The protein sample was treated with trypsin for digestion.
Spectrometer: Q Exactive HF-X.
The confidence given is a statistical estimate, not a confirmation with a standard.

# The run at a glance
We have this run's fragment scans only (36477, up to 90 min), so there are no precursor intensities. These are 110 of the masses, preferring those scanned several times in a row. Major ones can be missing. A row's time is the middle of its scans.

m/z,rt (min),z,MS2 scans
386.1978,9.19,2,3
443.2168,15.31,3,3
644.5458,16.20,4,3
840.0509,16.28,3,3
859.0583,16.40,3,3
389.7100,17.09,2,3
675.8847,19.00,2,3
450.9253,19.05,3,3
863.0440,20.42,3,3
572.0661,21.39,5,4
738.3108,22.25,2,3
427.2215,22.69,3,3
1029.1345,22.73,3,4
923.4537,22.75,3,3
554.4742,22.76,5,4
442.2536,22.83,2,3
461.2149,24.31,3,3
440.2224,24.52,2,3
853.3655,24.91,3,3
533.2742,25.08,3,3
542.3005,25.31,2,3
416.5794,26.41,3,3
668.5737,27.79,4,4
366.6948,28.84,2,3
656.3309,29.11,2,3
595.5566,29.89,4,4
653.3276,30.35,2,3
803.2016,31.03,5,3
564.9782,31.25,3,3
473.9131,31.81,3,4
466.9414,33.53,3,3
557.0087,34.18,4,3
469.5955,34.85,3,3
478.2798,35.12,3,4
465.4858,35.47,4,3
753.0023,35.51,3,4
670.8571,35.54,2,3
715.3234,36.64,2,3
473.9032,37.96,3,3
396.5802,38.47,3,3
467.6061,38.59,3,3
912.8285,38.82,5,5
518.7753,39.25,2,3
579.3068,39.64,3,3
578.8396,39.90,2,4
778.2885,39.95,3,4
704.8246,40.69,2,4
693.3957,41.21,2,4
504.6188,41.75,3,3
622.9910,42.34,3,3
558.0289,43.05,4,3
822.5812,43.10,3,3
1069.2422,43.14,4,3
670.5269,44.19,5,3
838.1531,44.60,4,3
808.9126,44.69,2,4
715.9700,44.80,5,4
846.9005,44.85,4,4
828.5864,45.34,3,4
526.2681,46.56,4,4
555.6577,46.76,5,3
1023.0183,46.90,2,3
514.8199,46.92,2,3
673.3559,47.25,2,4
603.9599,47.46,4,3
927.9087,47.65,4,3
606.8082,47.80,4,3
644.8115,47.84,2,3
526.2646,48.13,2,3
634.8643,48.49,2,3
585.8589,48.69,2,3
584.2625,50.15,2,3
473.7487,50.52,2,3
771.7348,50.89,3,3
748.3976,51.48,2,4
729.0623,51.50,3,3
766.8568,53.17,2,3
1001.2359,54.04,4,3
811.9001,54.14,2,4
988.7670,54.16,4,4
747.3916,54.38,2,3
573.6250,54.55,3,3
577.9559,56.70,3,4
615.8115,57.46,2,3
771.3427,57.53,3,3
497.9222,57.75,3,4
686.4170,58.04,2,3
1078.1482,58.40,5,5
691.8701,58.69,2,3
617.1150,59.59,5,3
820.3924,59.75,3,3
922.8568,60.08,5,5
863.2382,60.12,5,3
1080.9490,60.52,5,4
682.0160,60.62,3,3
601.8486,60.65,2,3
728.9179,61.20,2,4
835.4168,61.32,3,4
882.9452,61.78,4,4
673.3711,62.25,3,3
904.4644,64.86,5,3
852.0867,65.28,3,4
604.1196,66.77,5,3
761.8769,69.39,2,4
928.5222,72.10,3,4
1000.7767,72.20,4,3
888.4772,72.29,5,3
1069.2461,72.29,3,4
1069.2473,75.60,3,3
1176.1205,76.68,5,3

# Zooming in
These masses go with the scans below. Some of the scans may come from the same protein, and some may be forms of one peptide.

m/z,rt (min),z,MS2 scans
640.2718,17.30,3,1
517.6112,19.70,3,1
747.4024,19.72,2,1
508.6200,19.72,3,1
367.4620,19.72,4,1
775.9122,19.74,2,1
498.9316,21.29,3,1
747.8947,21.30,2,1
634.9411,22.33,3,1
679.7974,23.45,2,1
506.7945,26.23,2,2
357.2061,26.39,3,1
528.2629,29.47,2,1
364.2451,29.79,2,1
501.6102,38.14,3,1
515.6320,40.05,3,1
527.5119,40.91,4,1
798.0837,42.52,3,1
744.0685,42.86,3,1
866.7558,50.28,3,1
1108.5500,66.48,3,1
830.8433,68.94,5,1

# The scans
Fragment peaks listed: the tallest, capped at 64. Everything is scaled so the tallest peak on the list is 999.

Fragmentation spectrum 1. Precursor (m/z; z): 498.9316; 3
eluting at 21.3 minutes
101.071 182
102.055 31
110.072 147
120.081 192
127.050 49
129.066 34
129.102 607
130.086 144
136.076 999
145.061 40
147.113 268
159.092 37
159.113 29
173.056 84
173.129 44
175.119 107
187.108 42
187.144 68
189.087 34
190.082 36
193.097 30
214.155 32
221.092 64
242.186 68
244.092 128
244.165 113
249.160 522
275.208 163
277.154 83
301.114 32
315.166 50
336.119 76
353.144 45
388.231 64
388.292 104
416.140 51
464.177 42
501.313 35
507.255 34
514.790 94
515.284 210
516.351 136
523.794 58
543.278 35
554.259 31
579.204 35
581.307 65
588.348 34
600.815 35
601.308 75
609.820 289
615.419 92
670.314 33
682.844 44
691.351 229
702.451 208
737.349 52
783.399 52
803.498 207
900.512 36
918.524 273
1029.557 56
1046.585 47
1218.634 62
Hits:
1) IYGN(deam)QDTSVQLKK | firm
Explained peaks:
- 147.113: y1 +K
- 275.208: y2 +K
- 388.292: y3 +L
- 516.351: y4 +Q
- 615.419: y5 +V
- 702.451: y6 +S
- 803.498: y7 +T
- 918.524: y8 +D
- 1046.585: y9 +Q
- 523.794: y9^2
- 581.307: y10^2 +N(deam)
- 1218.634: y11 +G
- 609.820: y11^2
- 691.351: y12^2 +Y
- 277.154: b2 +IY
- 129.102: y1-18
- 130.086: y1-17
- 900.512: y8-18
- 1029.557: y9-17
- 514.790: y9-18^2
- 515.284: y9-17^2
- 600.815: y11-18^2
- 601.308: y11-17^2
- 682.844: y12-17^2
- 249.160: a2
- 145.061: internal-GN(deam)-28
- 159.113: internal-SV-28
- 173.056: internal-GN(deam)
- 187.108: internal-SV
- 189.087: internal-TS
- 193.097: internal-YG-28
- 221.092: internal-YG
- 242.186: internal-LK
- 244.092: internal-N(deam)Q
- 301.114: internal-GN(deam)Q
- 315.166: internal-SVQ
- 336.119: internal-YGN(deam)
- 416.140: internal-GN(deam)QD
- 464.177: internal-YGN(deam)Q
- 101.071: Q immonium
- 136.076: Y immonium

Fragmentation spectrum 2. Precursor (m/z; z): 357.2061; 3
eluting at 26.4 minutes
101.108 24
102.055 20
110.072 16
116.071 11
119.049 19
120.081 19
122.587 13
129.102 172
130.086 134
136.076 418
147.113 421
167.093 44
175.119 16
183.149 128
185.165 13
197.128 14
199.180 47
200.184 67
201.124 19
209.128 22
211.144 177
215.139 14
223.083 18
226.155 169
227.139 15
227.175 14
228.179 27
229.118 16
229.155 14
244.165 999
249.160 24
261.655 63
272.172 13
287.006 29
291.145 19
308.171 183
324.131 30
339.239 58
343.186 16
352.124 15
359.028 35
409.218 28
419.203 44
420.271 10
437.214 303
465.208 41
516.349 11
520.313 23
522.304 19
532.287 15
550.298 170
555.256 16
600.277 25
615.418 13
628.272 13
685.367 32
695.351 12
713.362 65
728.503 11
Hits:
1) IH(cam)ELYLPK | tentative
2) (cam)-IHELYLPK | speculative
The fragments leave the site open.
Explained peaks for the leading candidate:
- 147.113: y1 +K
- 244.165: y2 +P
- 122.587: y2^2
- 520.313: y4 +YL
- 308.171: b2 +IH(cam)
- 437.214: b3 +E
- 550.298: b4 +L
- 713.362: b5 +Y
- 129.102: y1-18
- 130.086: y1-17
- 226.155: y2-18
- 227.139: y2-17
- 339.239: y3-18
- 419.203: b3-18
- 532.287: b4-18
- 695.351: b5-18
- 409.218: a3
- 522.304: a4
- 685.367: a5
- 183.149: internal-LP-28
- 211.144: internal-LP
- 324.131: internal-H(cam)E
- 600.277: internal-H(cam)ELY
- 101.108: K immonium
- 102.055: E immonium
- 110.072: H immonium
- 136.076: Y immonium

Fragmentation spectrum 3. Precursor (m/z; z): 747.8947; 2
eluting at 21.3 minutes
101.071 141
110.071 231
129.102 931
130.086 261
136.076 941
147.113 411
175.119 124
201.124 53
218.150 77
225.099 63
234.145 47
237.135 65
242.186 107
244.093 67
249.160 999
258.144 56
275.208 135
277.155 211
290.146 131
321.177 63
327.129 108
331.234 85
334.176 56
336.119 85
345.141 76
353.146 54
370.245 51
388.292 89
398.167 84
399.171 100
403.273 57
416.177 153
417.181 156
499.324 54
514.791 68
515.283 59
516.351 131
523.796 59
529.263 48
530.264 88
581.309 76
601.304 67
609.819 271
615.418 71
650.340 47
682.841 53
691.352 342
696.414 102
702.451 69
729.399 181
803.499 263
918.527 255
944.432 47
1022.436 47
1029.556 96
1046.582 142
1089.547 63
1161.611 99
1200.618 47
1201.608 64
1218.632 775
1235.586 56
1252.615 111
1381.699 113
Same neutral mass as scan 1, at another charge and at about the same time. The peaks in common include scan 1's y7, y8, y9, y9^2, y10^2, y11, y11^2 and y12^2.
Hits:
1) IYGN(deam)QDTSVQLKK | firm
Explained peaks:
- 147.113: y1 +K
- 275.208: y2 +K
- 388.292: y3 +L
- 516.351: y4 +Q
- 615.418: y5 +V
- 702.451: y6 +S
- 803.499: y7 +T
- 918.527: y8 +D
- 1046.582: y9 +Q
- 523.796: y9^2
- 1161.611: y10 +N(deam)
- 581.309: y10^2
- 1218.632: y11 +G
- 609.819: y11^2
- 1381.699: y12 +Y
- 691.352: y12^2
- 277.155: b2 +IY
- 334.176: b3 +G
- 129.102: y1-18
- 130.086: y1-17
- 499.324: y4-17
- 1029.556: y9-17
- 514.791: y9-18^2
- 515.283: y9-17^2
- 1200.618: y11-18
- 1201.608: y11-17
- 601.304: y11-17^2
- 682.841: y12-17^2
- 249.160: a2
- 242.186: internal-LK
- 244.093: internal-N(deam)Q
- 327.129: internal-QDT-18
- 336.119: internal-YGN(deam)
- 345.141: internal-QDT
- 370.245: internal-QLK
- 101.071: Q immonium
- 136.076: Y immonium

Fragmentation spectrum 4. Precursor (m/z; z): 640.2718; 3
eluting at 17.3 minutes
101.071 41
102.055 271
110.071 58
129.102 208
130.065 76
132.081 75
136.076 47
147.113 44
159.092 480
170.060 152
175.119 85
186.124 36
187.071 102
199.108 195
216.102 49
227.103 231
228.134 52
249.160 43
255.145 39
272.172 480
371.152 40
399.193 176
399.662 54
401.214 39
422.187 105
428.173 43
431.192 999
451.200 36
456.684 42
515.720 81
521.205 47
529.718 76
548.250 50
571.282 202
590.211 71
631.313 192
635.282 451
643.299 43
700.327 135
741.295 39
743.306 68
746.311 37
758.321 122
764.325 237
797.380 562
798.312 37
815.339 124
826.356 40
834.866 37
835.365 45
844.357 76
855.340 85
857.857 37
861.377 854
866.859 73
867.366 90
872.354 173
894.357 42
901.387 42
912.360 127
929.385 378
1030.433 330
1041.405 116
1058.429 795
Hits:
1) WGQRDDGGGEPESM(ox)EPR | firm
Explained peaks:
- 175.119: y1 +R
- 272.172: y2 +P
- 401.214: y3 +E
- 548.250: y4 +M(ox)
- 635.282: y5 +S
- 764.325: y6 +E
- 861.377: y7 +P
- 431.192: y7^2
- 866.859: y16^2
- 643.299: b5
- 758.321: b6 +D
- 815.339: b7 +G
- 929.385: b9 +GG
- 1058.429: b10 +E
- 529.718: b10^2
- 255.145: y2-17
- 571.282: y5-64
- 700.327: y6-64
- 746.311: y6-18
- 797.380: y7-64
- 844.357: y7-17
- 399.193: y7-64^2
- 422.187: y7-18^2
- 834.866: y16-64^2
- 857.857: y16-18^2
- 741.295: b6-17
- 371.152: b6-17^2
- 798.312: b7-17
- 399.662: b7-17^2
- 855.340: b8-17
- 428.173: b8-17^2
- 912.360: b9-17
- 456.684: b9-17^2
- 1041.405: b10-17
- 521.205: b10-17^2
- 901.387: a9
- 1030.433: a10
- 187.071: internal-GE
- 199.108: internal-EP-28
- 227.103: internal-EP
- 590.211: internal-PESM(ox)E
- 101.071: Q immonium
- 102.055: E immonium
- 159.092: W immonium
- 835.365: y16-64^2 isotope
- 867.366: y16^2 isotope

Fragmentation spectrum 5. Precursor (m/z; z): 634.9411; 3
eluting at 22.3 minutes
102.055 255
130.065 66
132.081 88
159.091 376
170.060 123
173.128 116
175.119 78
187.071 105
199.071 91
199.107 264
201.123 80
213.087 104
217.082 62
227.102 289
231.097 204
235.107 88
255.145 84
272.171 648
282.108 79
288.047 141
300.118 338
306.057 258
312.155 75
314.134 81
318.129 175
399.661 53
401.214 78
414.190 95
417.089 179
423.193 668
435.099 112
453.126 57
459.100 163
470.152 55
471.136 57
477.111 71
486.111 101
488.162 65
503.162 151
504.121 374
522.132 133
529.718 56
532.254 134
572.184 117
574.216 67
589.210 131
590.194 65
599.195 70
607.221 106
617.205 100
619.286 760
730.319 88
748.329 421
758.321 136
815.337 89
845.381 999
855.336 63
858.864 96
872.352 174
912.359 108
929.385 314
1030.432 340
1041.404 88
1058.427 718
Compared with scan 4, this peptide measures about 15.99 Da lighter. Recurring here: scan 4's b6, b7, b9, b10, b10^2, y1, y2 and y3. Shifted by that mass, divided by the ion's charge: scan 4's y4 to 532.254, y5 to 619.286, y6 to 748.329, y7 to 845.381, y7^2 to 423.193.
Hits:
1) WGQRDDGGGEPESMEPR | firm
Explained peaks:
- 175.119: y1 +R
- 272.171: y2 +P
- 401.214: y3 +E
- 532.254: y4 +M
- 619.286: y5 +S
- 748.329: y6 +E
- 845.381: y7 +P
- 423.193: y7^2
- 858.864: y16^2
- 758.321: b6
- 815.337: b7 +G
- 929.385: b9 +GG
- 1058.427: b10 +E
- 529.718: b10^2
- 255.145: y2-17
- 730.319: y6-18
- 414.190: y7-18^2
- 399.661: b7-17^2
- 855.336: b8-17
- 912.359: b9-17
- 1041.404: b10-17
- 1030.432: a10
- 187.071: internal-GE
- 199.071: internal-ES-18
- 199.107: internal-EP-28
- 217.082: internal-ES
- 227.102: internal-EP
- 314.134: internal-PES
- 574.216: internal-PESME
- 102.055: E immonium
- 159.091: W immonium

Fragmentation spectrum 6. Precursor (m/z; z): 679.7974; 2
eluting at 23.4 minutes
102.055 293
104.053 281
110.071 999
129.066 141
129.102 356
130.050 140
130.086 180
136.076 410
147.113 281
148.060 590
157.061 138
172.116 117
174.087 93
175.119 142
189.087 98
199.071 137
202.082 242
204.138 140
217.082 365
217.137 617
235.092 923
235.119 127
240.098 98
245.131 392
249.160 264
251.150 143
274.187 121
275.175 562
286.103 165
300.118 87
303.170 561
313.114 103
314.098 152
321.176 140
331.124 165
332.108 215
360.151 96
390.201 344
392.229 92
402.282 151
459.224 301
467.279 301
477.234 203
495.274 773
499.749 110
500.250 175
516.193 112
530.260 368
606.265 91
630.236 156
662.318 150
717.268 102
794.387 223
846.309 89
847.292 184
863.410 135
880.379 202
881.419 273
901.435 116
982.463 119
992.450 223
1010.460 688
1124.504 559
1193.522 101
Hits:
1) MLIHPSDSENSE | firm
Explained peaks:
- 148.060: y1 +E
- 235.092: y2 +S
- 245.131: b2 +ML
- 495.274: b4 +IH
- 794.387: b7 +PSD
- 881.419: b8 +S
- 1010.460: b9 +E
- 1124.504: b10 +N
- 606.265: b11^2 +S
- 130.050: y1-18
- 217.082: y2-18
- 331.124: y3-18
- 332.108: y3-17
- 846.309: y8-18
- 847.292: y8-17
- 863.410: b8-18
- 992.450: b9-18
- 1193.522: b11-18
- 217.137: a2
- 467.279: a4
- 982.463: a9
- 174.087: internal-NS-28
- 202.082: internal-NS
- 235.119: internal-HP
- 251.150: internal-IH
- 300.118: internal-PSD
- 516.193: internal-PSDSE
- 630.236: internal-PSDSEN
- 102.055: E immonium
- 104.053: M immonium
- 110.071: H immonium

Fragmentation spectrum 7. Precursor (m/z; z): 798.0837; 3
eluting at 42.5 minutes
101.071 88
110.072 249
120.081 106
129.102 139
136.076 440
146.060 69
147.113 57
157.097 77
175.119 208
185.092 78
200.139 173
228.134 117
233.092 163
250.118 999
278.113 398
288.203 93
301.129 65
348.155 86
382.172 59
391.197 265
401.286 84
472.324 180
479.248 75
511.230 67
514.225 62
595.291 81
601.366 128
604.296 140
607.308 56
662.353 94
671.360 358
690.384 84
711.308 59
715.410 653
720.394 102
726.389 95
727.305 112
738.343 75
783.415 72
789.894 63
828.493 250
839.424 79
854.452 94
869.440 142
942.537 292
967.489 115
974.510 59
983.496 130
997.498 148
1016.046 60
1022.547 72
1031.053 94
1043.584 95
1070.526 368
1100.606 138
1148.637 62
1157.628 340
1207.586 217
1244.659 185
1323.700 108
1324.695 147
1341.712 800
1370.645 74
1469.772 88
Hits:
1) NYIEK(hex)IQPSGGTNINEALLR | good
Explained peaks:
- 175.119: y1 +R
- 288.203: y2 +L
- 401.286: y3 +L
- 472.324: y4 +A
- 601.366: y5 +E
- 715.410: y6 +N
- 828.493: y7 +I
- 942.537: y8 +N
- 1043.584: y9 +T
- 1100.606: y10 +G
- 1157.628: y11 +G
- 1244.659: y12 +S
- 1341.712: y13 +P
- 671.360: y13^2
- 1469.772: y14 +Q
- 278.113: b2 +NY
- 391.197: b3 +I
- 839.424: b14^2
- 1323.700: y13-18
- 1324.695: y13-17
- 662.353: y13-18^2
- 726.389: y14-18^2
- 783.415: y15-17^2
- 250.118: a2
- 157.097: internal-PS-28
- 185.092: internal-PS
- 200.139: internal-NI-28
- 228.134: internal-NI
- 514.225: internal-PSGGTN
- 101.071: Q immonium
- 136.076: Y immonium

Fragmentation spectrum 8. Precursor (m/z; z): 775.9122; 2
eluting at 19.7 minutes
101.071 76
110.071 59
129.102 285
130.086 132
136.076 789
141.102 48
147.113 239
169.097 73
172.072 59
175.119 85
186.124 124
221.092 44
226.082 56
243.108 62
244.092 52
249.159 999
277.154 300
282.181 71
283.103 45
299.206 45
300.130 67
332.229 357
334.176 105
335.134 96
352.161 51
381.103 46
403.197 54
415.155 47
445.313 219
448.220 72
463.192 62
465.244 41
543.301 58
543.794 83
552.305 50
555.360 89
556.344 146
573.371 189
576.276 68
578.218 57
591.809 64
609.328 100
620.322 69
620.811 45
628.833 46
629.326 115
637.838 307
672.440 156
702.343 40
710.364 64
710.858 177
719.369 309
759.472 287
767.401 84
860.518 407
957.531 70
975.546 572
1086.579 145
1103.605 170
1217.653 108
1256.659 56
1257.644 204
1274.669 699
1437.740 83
Against scan 3, the neutral mass is about 56.04 Da heavier. The peaks in common include that scan's b2, b3 and y1. Moved by the same mass, divided by the ion's charge: that scan's y10 to 1217.653, y10^2 to 609.328, y11 to 1274.669, y11^2 to 637.838, y12 to 1437.740.
Hits:
1) IYGNQDTSVQLK(cam)K | good
Explained peaks:
- 147.113: y1 +K
- 332.229: y2 +K(cam)
- 445.313: y3 +L
- 573.371: y4 +Q
- 672.440: y5 +V
- 759.472: y6 +S
- 860.518: y7 +T
- 975.546: y8 +D
- 1103.605: y9 +Q
- 552.305: y9^2
- 1217.653: y10 +N
- 609.328: y10^2
- 1274.669: y11 +G
- 637.838: y11^2
- 1437.740: y12 +Y
- 719.369: y12^2
- 277.154: b2 +IY
- 334.176: b3 +G
- 448.220: b4 +N
- 576.276: b5 +Q
- 129.102: y1-18
- 130.086: y1-17
- 555.360: y4-18
- 556.344: y4-17
- 957.531: y8-18
- 1086.579: y9-17
- 543.301: y9-18^2
- 543.794: y9-17^2
- 1256.659: y11-18
- 1257.644: y11-17
- 628.833: y11-18^2
- 629.326: y11-17^2
- 710.364: y12-18^2
- 710.858: y12-17^2
- 249.159: a2
- 767.401: parent-17^2
- 172.072: internal-GN
- 221.092: internal-YG
- 243.108: internal-NQ
- 244.092: internal-QD
- 299.206: internal-LK(cam)
- 300.130: internal-GNQ
- 335.134: internal-YGN
- 415.155: internal-GNQD
- 463.192: internal-YGNQ
- 101.071: Q immonium
- 136.076: Y immonium

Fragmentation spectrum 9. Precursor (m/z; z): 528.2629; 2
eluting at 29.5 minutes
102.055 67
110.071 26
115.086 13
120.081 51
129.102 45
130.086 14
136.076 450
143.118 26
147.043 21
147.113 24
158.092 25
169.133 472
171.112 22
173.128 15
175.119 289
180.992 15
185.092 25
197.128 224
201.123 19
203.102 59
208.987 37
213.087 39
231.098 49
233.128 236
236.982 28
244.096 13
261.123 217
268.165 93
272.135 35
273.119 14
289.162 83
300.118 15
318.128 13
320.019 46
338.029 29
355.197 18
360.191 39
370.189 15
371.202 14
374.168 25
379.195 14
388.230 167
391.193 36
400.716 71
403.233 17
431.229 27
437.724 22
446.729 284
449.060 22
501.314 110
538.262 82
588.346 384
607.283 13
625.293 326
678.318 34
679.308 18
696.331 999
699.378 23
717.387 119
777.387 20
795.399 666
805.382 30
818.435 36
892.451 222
Hits:
1) YPVASFTDR | firm
Explained peaks:
- 175.119: y1 +R
- 391.193: y3 +TD
- 538.262: y4 +F
- 625.293: y5 +S
- 696.331: y6 +A
- 795.399: y7 +V
- 892.451: y8 +P
- 446.729: y8^2
- 261.123: b2 +YP
- 360.191: b3 +V
- 431.229: b4 +A
- 158.092: y1-17
- 272.135: y2-18
- 273.119: y2-17
- 374.168: y3-17
- 607.283: y5-18
- 678.318: y6-18
- 679.308: y6-17
- 777.387: y7-18
- 437.724: y8-18^2
- 233.128: a2
- 403.233: a4
- 143.118: internal-VA-28
- 169.133: internal-PV-28
- 171.112: internal-VA
- 197.128: internal-PV
- 268.165: internal-PVA
- 355.197: internal-PVAS
- 120.081: F immonium
- 136.076: Y immonium

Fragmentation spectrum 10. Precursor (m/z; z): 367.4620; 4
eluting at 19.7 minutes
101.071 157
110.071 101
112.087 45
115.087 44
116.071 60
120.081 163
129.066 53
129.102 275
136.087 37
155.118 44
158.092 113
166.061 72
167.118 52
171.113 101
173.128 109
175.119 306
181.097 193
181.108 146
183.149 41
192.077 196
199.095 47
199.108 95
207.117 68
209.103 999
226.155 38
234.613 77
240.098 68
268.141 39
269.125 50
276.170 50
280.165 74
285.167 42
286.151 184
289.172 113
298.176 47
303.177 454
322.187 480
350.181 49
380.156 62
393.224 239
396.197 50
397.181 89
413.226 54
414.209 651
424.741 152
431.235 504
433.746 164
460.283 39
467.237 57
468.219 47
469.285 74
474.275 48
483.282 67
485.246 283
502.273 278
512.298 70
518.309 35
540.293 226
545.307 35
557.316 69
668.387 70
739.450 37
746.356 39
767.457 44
Hits:
1) AHIAFKPTVAQQR | firm
Explained peaks:
- 175.119: y1 +R
- 303.177: y2 +Q
- 431.235: y3 +Q
- 502.273: y4 +A
- 209.103: b2 +AH
- 322.187: b3 +I
- 393.224: b4 +A
- 540.293: b5 +F
- 668.387: b6 +K
- 433.746: b8^2 +PT
- 483.282: b9^2 +V
- 158.092: y1-17
- 285.167: y2-18
- 286.151: y2-17
- 413.226: y3-18
- 414.209: y3-17
- 485.246: y4-17
- 424.741: b8-18^2
- 474.275: b9-18^2
- 181.108: a2
- 512.298: a5
- 171.113: internal-VA
- 181.097: internal-PT-18
- 199.108: internal-PT
- 226.155: internal-KP
- 276.170: internal-FK
- 280.165: internal-PTV-18
- 298.176: internal-PTV
- 101.071: Q immonium
- 110.071: H immonium
- 112.087: R-17 immonium
- 120.081: F immonium

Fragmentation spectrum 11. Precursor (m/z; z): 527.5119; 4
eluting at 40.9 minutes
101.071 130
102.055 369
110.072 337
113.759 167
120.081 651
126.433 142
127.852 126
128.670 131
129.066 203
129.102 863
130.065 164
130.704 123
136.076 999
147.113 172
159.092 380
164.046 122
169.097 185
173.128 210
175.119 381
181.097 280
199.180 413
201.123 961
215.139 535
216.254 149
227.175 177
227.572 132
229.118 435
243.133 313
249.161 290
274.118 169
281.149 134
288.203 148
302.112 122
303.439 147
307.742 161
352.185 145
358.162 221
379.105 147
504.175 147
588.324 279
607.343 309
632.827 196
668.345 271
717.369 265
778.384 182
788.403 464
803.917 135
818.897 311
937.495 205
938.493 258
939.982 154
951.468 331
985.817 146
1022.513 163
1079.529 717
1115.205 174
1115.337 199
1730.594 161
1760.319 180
Hits:
1) VELEDWAGKGAYAEYHLR | firm
Explained peaks:
- 175.119: y1 +R
- 288.203: y2 +L
- 588.324: y4 +YH
- 717.369: y5 +E
- 788.403: y6 +A
- 951.468: y7 +Y
- 1022.513: y8 +A
- 1079.529: y9 +G
- 632.827: y11^2 +GK
- 668.345: y12^2 +A
- 818.897: y14^2 +DW
- 229.118: b2 +VE
- 201.123: a2
- 101.071: internal-AG-28
- 129.066: internal-AG
- 215.139: internal-EL-28
- 243.133: internal-EL
- 274.118: internal-DW-28
- 302.112: internal-DW
- 358.162: internal-LED
- 102.055: E immonium
- 110.072: H immonium
- 136.076: Y immonium
- 159.092: W immonium

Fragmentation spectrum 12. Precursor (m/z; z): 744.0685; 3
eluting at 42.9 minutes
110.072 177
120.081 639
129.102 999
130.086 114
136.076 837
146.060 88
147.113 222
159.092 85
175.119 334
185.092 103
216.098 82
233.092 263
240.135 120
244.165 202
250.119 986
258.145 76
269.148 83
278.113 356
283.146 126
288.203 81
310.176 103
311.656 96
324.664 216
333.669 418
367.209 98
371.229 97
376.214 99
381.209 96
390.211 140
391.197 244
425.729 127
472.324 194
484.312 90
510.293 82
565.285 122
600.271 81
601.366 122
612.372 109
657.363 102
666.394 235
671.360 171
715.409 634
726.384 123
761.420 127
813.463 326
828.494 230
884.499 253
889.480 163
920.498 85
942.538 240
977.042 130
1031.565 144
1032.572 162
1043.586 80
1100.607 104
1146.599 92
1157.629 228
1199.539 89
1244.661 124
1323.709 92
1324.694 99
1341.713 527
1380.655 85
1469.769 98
Compared with scan 7, the neutral mass is about 162.05 Da lighter. Shared peaks include that scan's y8, y9, y10, y11, y12, y13, y13^2 and y14.
Hits:
1) NYIEKIQPSGGTNINEALLR | firm
Explained peaks:
- 175.119: y1 +R
- 288.203: y2 +L
- 472.324: y4 +AL
- 601.366: y5 +E
- 715.409: y6 +N
- 828.494: y7 +I
- 942.538: y8 +N
- 1043.586: y9 +T
- 1100.607: y10 +G
- 1157.629: y11 +G
- 1244.661: y12 +S
- 1341.713: y13 +P
- 671.360: y13^2
- 1469.769: y14 +Q
- 920.498: y17^2 +EKI
- 977.042: y18^2 +I
- 278.113: b2 +NY
- 391.197: b3 +I
- 761.420: b6 +EKI
- 381.209: b6^2
- 889.480: b7 +Q
- 1323.709: y13-18
- 1324.694: y13-17
- 726.384: y14-18^2
- 250.119: a2
- 185.092: internal-PS
- 216.098: internal-TN
- 240.135: internal-EK-18
- 258.145: internal-EK
- 371.229: internal-IEK
- 484.312: internal-IEKI
- 136.076: Y immonium

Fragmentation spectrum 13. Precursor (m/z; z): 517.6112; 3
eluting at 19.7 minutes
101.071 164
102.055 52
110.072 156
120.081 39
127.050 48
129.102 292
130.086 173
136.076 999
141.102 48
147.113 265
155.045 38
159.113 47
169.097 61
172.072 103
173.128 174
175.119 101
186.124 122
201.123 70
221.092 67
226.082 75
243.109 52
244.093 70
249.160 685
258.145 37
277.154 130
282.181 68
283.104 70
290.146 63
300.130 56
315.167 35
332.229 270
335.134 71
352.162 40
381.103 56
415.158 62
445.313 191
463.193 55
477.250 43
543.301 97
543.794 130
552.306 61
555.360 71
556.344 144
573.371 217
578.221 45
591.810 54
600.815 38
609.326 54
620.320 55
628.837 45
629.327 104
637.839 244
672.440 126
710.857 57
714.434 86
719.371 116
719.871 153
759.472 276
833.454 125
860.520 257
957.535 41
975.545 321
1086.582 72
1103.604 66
The same neutral mass as scan 8, at another charge and at about the same time. Shared peaks include that scan's y6, y7, y8, y9, y9^2, y10^2, y11^2 and y12^2.
Hits:
1) IYGNQDTSVQLK(cam)K | good
Explained peaks:
- 147.113: y1 +K
- 332.229: y2 +K(cam)
- 445.313: y3 +L
- 573.371: y4 +Q
- 672.440: y5 +V
- 759.472: y6 +S
- 860.520: y7 +T
- 975.545: y8 +D
- 1103.604: y9 +Q
- 552.306: y9^2
- 609.326: y10^2 +N
- 637.839: y11^2 +G
- 719.371: y12^2 +Y
- 277.154: b2 +IY
- 129.102: y1-18
- 130.086: y1-17
- 555.360: y4-18
- 556.344: y4-17
- 957.535: y8-18
- 1086.582: y9-17
- 543.301: y9-18^2
- 543.794: y9-17^2
- 600.815: y10-17^2
- 628.837: y11-18^2
- 629.327: y11-17^2
- 710.857: y12-17^2
- 249.160: a2
- 172.072: internal-GN
- 221.092: internal-YG
- 243.109: internal-NQ
- 244.093: internal-QD
- 300.130: internal-GNQ
- 315.167: internal-SVQ
- 335.134: internal-YGN
- 415.158: internal-GNQD
- 463.193: internal-YGNQ
- 101.071: Q immonium
- 136.076: Y immonium
- 719.871: y12^2 isotope

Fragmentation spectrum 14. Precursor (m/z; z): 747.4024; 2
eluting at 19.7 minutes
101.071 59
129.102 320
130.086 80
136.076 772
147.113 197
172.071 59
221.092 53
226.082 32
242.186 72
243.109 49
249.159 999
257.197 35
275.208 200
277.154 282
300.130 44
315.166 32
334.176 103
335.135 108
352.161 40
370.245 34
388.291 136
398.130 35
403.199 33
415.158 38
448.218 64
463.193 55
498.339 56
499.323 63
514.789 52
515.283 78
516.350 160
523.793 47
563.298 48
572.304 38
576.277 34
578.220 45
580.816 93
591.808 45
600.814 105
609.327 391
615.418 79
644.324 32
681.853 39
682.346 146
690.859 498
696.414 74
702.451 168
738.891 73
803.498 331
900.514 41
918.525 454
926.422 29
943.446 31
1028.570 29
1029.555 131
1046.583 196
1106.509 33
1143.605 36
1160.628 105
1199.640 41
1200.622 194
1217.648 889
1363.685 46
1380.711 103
Against scan 8, this peptide measures about 57.02 Da lighter. Recurring here: scan 8's b2, b3, b4, b5 and y1. Moved by the same mass: scan 8's y2 to 275.208, y3 to 388.291, y4 to 516.350, y5 to 615.418, y6 to 702.451.
Hits:
1) IYGNQDTSVQLKK | firm
Explained peaks:
- 147.113: y1 +K
- 275.208: y2 +K
- 388.291: y3 +L
- 516.350: y4 +Q
- 615.418: y5 +V
- 702.451: y6 +S
- 803.498: y7 +T
- 918.525: y8 +D
- 1046.583: y9 +Q
- 523.793: y9^2
- 1160.628: y10 +N
- 580.816: y10^2
- 1217.648: y11 +G
- 609.327: y11^2
- 1380.711: y12 +Y
- 690.859: y12^2
- 277.154: b2 +IY
- 334.176: b3 +G
- 448.218: b4 +N
- 576.277: b5 +Q
- 1106.509: b10
- 129.102: y1-18
- 130.086: y1-17
- 257.197: y2-18
- 498.339: y4-18
- 499.323: y4-17
- 900.514: y8-18
- 1028.570: y9-18
- 1029.555: y9-17
- 514.789: y9-18^2
- 515.283: y9-17^2
- 1143.605: y10-17
- 572.304: y10-17^2
- 1199.640: y11-18
- 1200.622: y11-17
- 600.814: y11-17^2
- 1363.685: y12-17
- 681.853: y12-18^2
- 682.346: y12-17^2
- 249.159: a2
- 738.891: parent-17^2
- 172.071: internal-GN
- 221.092: internal-YG
- 242.186: internal-LK
- 243.109: internal-NQ
- 300.130: internal-GNQ
- 315.166: internal-SVQ
- 335.135: internal-YGN
- 370.245: internal-QLK
- 415.158: internal-GNQD
- 463.193: internal-YGNQ
- 101.071: Q immonium
- 136.076: Y immonium

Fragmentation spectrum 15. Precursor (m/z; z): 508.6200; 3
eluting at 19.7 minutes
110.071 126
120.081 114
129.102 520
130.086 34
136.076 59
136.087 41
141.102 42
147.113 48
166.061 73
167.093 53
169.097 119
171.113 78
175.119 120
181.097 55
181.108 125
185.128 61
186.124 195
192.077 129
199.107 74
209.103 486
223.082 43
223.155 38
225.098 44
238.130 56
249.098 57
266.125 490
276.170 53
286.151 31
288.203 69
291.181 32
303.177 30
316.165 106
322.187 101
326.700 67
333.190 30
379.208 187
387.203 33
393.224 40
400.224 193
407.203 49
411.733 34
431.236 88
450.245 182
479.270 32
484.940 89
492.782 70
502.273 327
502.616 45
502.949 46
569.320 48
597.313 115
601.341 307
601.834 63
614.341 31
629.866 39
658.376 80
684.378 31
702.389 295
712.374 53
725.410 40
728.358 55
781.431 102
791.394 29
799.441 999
Hits:
1) AHIAFK(cam)PTVAQQR | tentative
2) (cam)-AHIAFKPTVAQQR | speculative
3) AH(cam)IAFKPTVAQQR | speculative
The fragments leave the site open.
Explained peaks for the leading candidate:
- 175.119: y1 +R
- 303.177: y2 +Q
- 431.236: y3 +Q
- 502.273: y4 +A
- 601.341: y5 +V
- 702.389: y6 +T
- 799.441: y7 +P
- 400.224: y7^2
- 492.782: y8^2 +K(cam)
- 601.834: y10^2 +AF
- 658.376: y11^2 +I
- 484.940: y12^3 +H
- 209.103: b2 +AH
- 322.187: b3 +I
- 393.224: b4 +A
- 725.410: b6 +FK(cam)
- 411.733: b7^2 +P
- 286.151: y2-17
- 684.378: y6-18
- 781.431: y7-18
- 181.108: a2
- 502.616: parent-18^3
- 171.113: internal-VA
- 181.097: internal-PT-18
- 185.128: internal-IA
- 199.107: internal-PT
- 333.190: internal-FK(cam)
- 110.071: H immonium
- 120.081: F immonium
- 502.949: parent-18^3 isotope

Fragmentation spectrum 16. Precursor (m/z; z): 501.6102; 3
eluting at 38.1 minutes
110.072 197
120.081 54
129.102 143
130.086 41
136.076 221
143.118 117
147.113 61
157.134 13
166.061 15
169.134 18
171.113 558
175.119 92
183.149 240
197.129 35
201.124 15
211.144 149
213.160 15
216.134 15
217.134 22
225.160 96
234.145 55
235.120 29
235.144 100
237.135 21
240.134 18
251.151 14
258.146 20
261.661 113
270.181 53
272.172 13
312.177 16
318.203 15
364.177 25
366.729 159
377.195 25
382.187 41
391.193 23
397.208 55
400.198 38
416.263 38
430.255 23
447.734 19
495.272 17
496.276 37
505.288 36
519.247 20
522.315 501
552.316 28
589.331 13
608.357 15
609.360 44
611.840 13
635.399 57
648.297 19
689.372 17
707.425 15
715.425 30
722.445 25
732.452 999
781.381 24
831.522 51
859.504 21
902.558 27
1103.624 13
Hits:
1) YVHPFHLLVYSK | firm
Explained peaks:
- 147.113: y1 +K
- 234.145: y2 +S
- 397.208: y3 +Y
- 496.276: y4 +V
- 609.360: y5 +L
- 722.445: y6 +L
- 859.504: y7 +H
- 430.255: y7^2
- 1103.624: y9 +PF
- 552.316: y9^2
- 400.198: b3 +YVH
- 781.381: b6 +PFH
- 391.193: b6^2
- 447.734: b7^2 +L
- 129.102: y1-18
- 130.086: y1-17
- 216.134: y2-18
- 611.840: y10-18^2
- 382.187: b3-18
- 495.272: b8-18^2
- 235.144: a2
- 519.247: internal-HPFH
- 608.357: internal-PFHLL
- 707.425: internal-PFHLLV
- 110.072: H immonium
- 120.081: F immonium
- 136.076: Y immonium

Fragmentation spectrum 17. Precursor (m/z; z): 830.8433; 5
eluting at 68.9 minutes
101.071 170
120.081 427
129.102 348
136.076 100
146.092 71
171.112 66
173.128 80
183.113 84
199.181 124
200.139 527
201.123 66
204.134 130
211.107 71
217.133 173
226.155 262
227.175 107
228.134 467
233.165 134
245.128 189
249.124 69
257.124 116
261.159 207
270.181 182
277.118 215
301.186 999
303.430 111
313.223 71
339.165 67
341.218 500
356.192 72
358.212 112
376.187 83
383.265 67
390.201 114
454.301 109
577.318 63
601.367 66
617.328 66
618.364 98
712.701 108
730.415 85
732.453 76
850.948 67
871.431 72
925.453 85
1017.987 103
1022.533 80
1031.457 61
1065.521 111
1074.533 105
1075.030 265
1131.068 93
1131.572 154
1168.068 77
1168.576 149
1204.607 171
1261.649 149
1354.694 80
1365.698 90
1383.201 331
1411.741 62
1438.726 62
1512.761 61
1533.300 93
Hits: unassigned

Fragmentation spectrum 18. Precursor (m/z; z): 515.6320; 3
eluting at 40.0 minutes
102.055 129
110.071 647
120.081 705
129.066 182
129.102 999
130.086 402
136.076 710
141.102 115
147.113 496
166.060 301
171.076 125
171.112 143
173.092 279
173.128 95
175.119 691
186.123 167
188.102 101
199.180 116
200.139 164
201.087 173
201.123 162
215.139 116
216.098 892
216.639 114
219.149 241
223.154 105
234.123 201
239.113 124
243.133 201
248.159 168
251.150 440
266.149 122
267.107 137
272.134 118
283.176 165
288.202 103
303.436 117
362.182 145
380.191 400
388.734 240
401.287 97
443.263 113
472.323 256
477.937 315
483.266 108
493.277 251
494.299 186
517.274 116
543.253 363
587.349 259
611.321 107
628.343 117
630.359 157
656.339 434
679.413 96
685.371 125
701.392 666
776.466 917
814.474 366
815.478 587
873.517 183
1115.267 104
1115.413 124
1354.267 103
Hits:
1) IHELYLPK(cam)FSIK | good
Explained peaks:
- 147.113: y1 +K
- 494.299: y4 +FSI
- 679.413: y5 +K(cam)
- 776.466: y6 +P
- 388.734: y6^2
- 477.937: y11^3
- 251.150: b2 +IH
- 380.191: b3 +E
- 493.277: b4 +L
- 656.339: b5 +Y
- 129.102: y1-18
- 130.086: y1-17
- 362.182: b3-18
- 223.154: a2
- 628.343: a5
- 517.274: internal-PK(cam)FS
- 543.253: internal-HELY
- 630.359: internal-PK(cam)FSI
- 102.055: E immonium
- 110.071: H immonium
- 120.081: F immonium
- 136.076: Y immonium

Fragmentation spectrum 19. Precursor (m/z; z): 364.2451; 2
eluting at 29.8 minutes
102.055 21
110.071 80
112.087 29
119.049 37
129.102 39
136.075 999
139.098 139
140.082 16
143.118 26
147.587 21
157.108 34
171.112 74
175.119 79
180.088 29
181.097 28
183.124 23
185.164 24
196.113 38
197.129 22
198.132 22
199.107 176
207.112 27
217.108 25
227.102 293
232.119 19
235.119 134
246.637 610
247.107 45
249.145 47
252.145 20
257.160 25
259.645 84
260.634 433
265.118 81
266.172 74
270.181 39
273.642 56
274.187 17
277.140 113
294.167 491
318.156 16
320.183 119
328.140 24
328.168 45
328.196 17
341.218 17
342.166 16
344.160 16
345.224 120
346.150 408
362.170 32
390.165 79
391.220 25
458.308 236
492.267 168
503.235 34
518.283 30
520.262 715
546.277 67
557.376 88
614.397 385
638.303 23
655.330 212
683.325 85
Hits:
1) LGVLAVR | fair
2) IGVLIGR | speculative
Different peptides fit this precursor.
Explained peaks for the leading candidate:
- 175.119: y1 +R
- 274.187: y2 +V
- 345.224: y3 +A
- 458.308: y4 +L
- 557.376: y5 +V
- 614.397: y6 +G
- 171.112: b2 +LG
- 270.181: b3 +V
- 157.108: y1-18
- 257.160: y2-17
- 328.196: y3-17
- 143.118: a2
- 112.087: R-17 immonium

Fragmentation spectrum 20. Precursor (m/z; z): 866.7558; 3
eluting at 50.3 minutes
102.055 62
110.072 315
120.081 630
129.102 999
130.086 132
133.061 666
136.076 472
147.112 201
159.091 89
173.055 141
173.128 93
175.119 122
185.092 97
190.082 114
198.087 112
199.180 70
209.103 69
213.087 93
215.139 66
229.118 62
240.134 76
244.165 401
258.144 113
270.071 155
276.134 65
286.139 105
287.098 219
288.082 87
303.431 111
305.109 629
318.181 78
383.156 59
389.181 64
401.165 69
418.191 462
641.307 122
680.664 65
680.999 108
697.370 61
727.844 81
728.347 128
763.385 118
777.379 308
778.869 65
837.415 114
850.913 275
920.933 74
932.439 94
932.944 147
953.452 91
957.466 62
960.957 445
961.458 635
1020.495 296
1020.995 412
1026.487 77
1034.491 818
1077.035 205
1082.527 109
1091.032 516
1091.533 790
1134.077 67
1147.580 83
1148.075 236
Hits:
1) LDREESEKGTTHAVFYGFLLN(deam)GN | firm
Explained peaks:
- 133.061: y1 +N
- 190.082: y2 +G
- 305.109: y3 +N(deam)
- 418.191: y4 +L
- 229.118: b2 +LD
- 727.844: b13^2
- 777.379: b14^2 +V
- 850.913: b15^2 +F
- 932.439: b16^2 +Y
- 960.957: b17^2 +G
- 1034.491: b18^2 +F
- 1091.032: b19^2 +L
- 1147.580: b20^2 +L
- 173.055: y2-17
- 287.098: y3-18
- 288.082: y3-17
- 401.165: y4-17
- 1026.487: b9-18
- 1082.527: b19-17^2
- 209.103: internal-HA
- 240.134: internal-EK-18
- 258.144: internal-EK
- 286.139: internal-LN(deam)G
- 318.181: internal-AVF
- 102.055: E immonium
- 110.072: H immonium
- 120.081: F immonium
- 136.076: Y immonium
- 728.347: b13^2 isotope
- 932.944: b16^2 isotope
- 961.458: b17^2 isotope
- 1091.533: b19^2 isotope

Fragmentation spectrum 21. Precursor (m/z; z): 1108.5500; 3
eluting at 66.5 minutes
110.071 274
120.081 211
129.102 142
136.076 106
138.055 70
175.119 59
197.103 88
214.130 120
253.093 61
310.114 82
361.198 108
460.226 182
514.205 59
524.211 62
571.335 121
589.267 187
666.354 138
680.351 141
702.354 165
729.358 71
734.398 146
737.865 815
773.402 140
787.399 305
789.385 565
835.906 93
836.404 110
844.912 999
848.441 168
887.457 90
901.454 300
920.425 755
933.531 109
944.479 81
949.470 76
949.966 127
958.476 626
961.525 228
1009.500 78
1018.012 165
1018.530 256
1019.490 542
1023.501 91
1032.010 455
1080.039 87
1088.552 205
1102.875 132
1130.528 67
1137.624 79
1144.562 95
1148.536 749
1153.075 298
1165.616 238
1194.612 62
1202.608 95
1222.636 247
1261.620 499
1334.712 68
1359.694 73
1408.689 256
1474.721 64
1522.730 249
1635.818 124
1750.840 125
Hits:
1) GRFPLYNLGFGHDVDLNFLEVMSLENNGR | firm
Explained peaks:
- 175.119: y1 +R
- 460.226: y4 +NNG
- 589.267: y5 +E
- 702.354: y6 +L
- 789.385: y7 +S
- 920.425: y8 +M
- 1019.490: y9 +V
- 1148.536: y10 +E
- 1261.620: y11 +L
- 1408.689: y12 +F
- 1522.730: y13 +N
- 1635.818: y14 +L
- 1750.840: y15 +D
- 214.130: b2 +GR
- 361.198: b3 +F
- 571.335: b5 +PL
- 734.398: b6 +Y
- 848.441: b7 +N
- 961.525: b8 +L
- 1165.616: b10 +GF
- 1222.636: b11 +G
- 1359.694: b12 +H
- 680.351: b12^2
- 1474.721: b13 +D
- 737.865: b13^2
- 787.399: b14^2 +V
- 844.912: b15^2 +D
- 901.454: b16^2 +L
- 958.476: b17^2 +N
- 1032.010: b18^2 +F
- 1088.552: b19^2 +L
- 1153.075: b20^2 +E
- 1202.608: b21^2 +V
- 1130.528: y10-18
- 197.103: b2-17
- 729.358: b13-17^2
- 835.906: b15-18^2
- 836.404: b15-17^2
- 949.470: b17-18^2
- 949.966: b17-17^2
- 1023.501: b18-17^2
- 1080.039: b19-17^2
- 1144.562: b20-17^2
- 933.531: a8
- 1137.624: a10
- 1102.875: parent-17^3
- 253.093: internal-HD
- 310.114: internal-GHD
- 110.071: H immonium
- 120.081: F immonium
- 136.076: Y immonium

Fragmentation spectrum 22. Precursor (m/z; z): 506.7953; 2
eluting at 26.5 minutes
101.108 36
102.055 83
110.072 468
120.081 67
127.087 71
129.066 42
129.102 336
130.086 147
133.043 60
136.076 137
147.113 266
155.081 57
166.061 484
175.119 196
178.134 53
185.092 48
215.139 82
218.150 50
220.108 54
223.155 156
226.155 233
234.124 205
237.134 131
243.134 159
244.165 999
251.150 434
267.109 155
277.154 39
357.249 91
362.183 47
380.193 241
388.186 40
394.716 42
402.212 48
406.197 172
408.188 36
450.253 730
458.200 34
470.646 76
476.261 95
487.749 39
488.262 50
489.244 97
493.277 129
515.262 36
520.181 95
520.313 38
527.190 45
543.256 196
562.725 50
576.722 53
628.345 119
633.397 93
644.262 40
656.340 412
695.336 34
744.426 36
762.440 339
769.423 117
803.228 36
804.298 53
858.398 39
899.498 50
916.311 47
Against scan 18, the neutral mass is about 532.30 Da lighter. Recurring here: that scan's b2, b3, b4, b5 and y1. Shifted by that mass: that scan's y6 to 244.165 (y2 here).
Hits:
1) IHELYLPK | firm
Explained peaks:
- 147.113: y1 +K
- 244.165: y2 +P
- 357.249: y3 +L
- 520.313: y4 +Y
- 633.397: y5 +L
- 762.440: y6 +E
- 899.498: y7 +H
- 450.253: y7^2
- 251.150: b2 +IH
- 380.193: b3 +E
- 493.277: b4 +L
- 656.340: b5 +Y
- 769.423: b6 +L
- 129.102: y1-18
- 130.086: y1-17
- 226.155: y2-18
- 744.426: y6-18
- 362.183: b3-18
- 223.155: a2
- 628.345: a5
- 215.139: internal-EL-28
- 243.134: internal-EL
- 267.109: internal-HE
- 277.154: internal-LY
- 388.186: internal-ELY-18
- 406.197: internal-ELY
- 543.256: internal-HELY
- 101.108: K immonium
- 102.055: E immonium
- 110.072: H immonium
- 136.076: Y immonium

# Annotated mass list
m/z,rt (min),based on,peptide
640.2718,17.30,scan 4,WGQRDDGGGEPESM(ox)EPR
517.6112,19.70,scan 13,IYGNQDTSVQLK(cam)K
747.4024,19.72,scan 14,IYGNQDTSVQLKK
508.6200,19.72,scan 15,AHIAFK(cam)PTVAQQR (only a guess)
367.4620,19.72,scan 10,AHIAFKPTVAQQR
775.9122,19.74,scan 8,IYGNQDTSVQLK(cam)K
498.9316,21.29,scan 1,IYGN(deam)QDTSVQLKK
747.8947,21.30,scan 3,IYGN(deam)QDTSVQLKK
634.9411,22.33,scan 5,WGQRDDGGGEPESMEPR
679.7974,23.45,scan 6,MLIHPSDSENSE
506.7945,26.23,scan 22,IHELYLPK
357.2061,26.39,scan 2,IH(cam)ELYLPK (only a guess)
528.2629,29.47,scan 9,YPVASFTDR
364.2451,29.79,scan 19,LGVLAVR (uncertain)
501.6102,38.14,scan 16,YVHPFHLLVYSK
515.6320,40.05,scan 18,IHELYLPK(cam)FSIK
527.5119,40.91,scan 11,VELEDWAGKGAYAEYHLR
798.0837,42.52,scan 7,NYIEK(hex)IQPSGGTNINEALLR
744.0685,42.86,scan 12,NYIEKIQPSGGTNINEALLR
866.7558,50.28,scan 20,LDREESEKGTTHAVFYGFLLN(deam)GN
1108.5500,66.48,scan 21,GRFPLYNLGFGHDVDLNFLEVMSLENNGR
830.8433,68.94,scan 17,unknown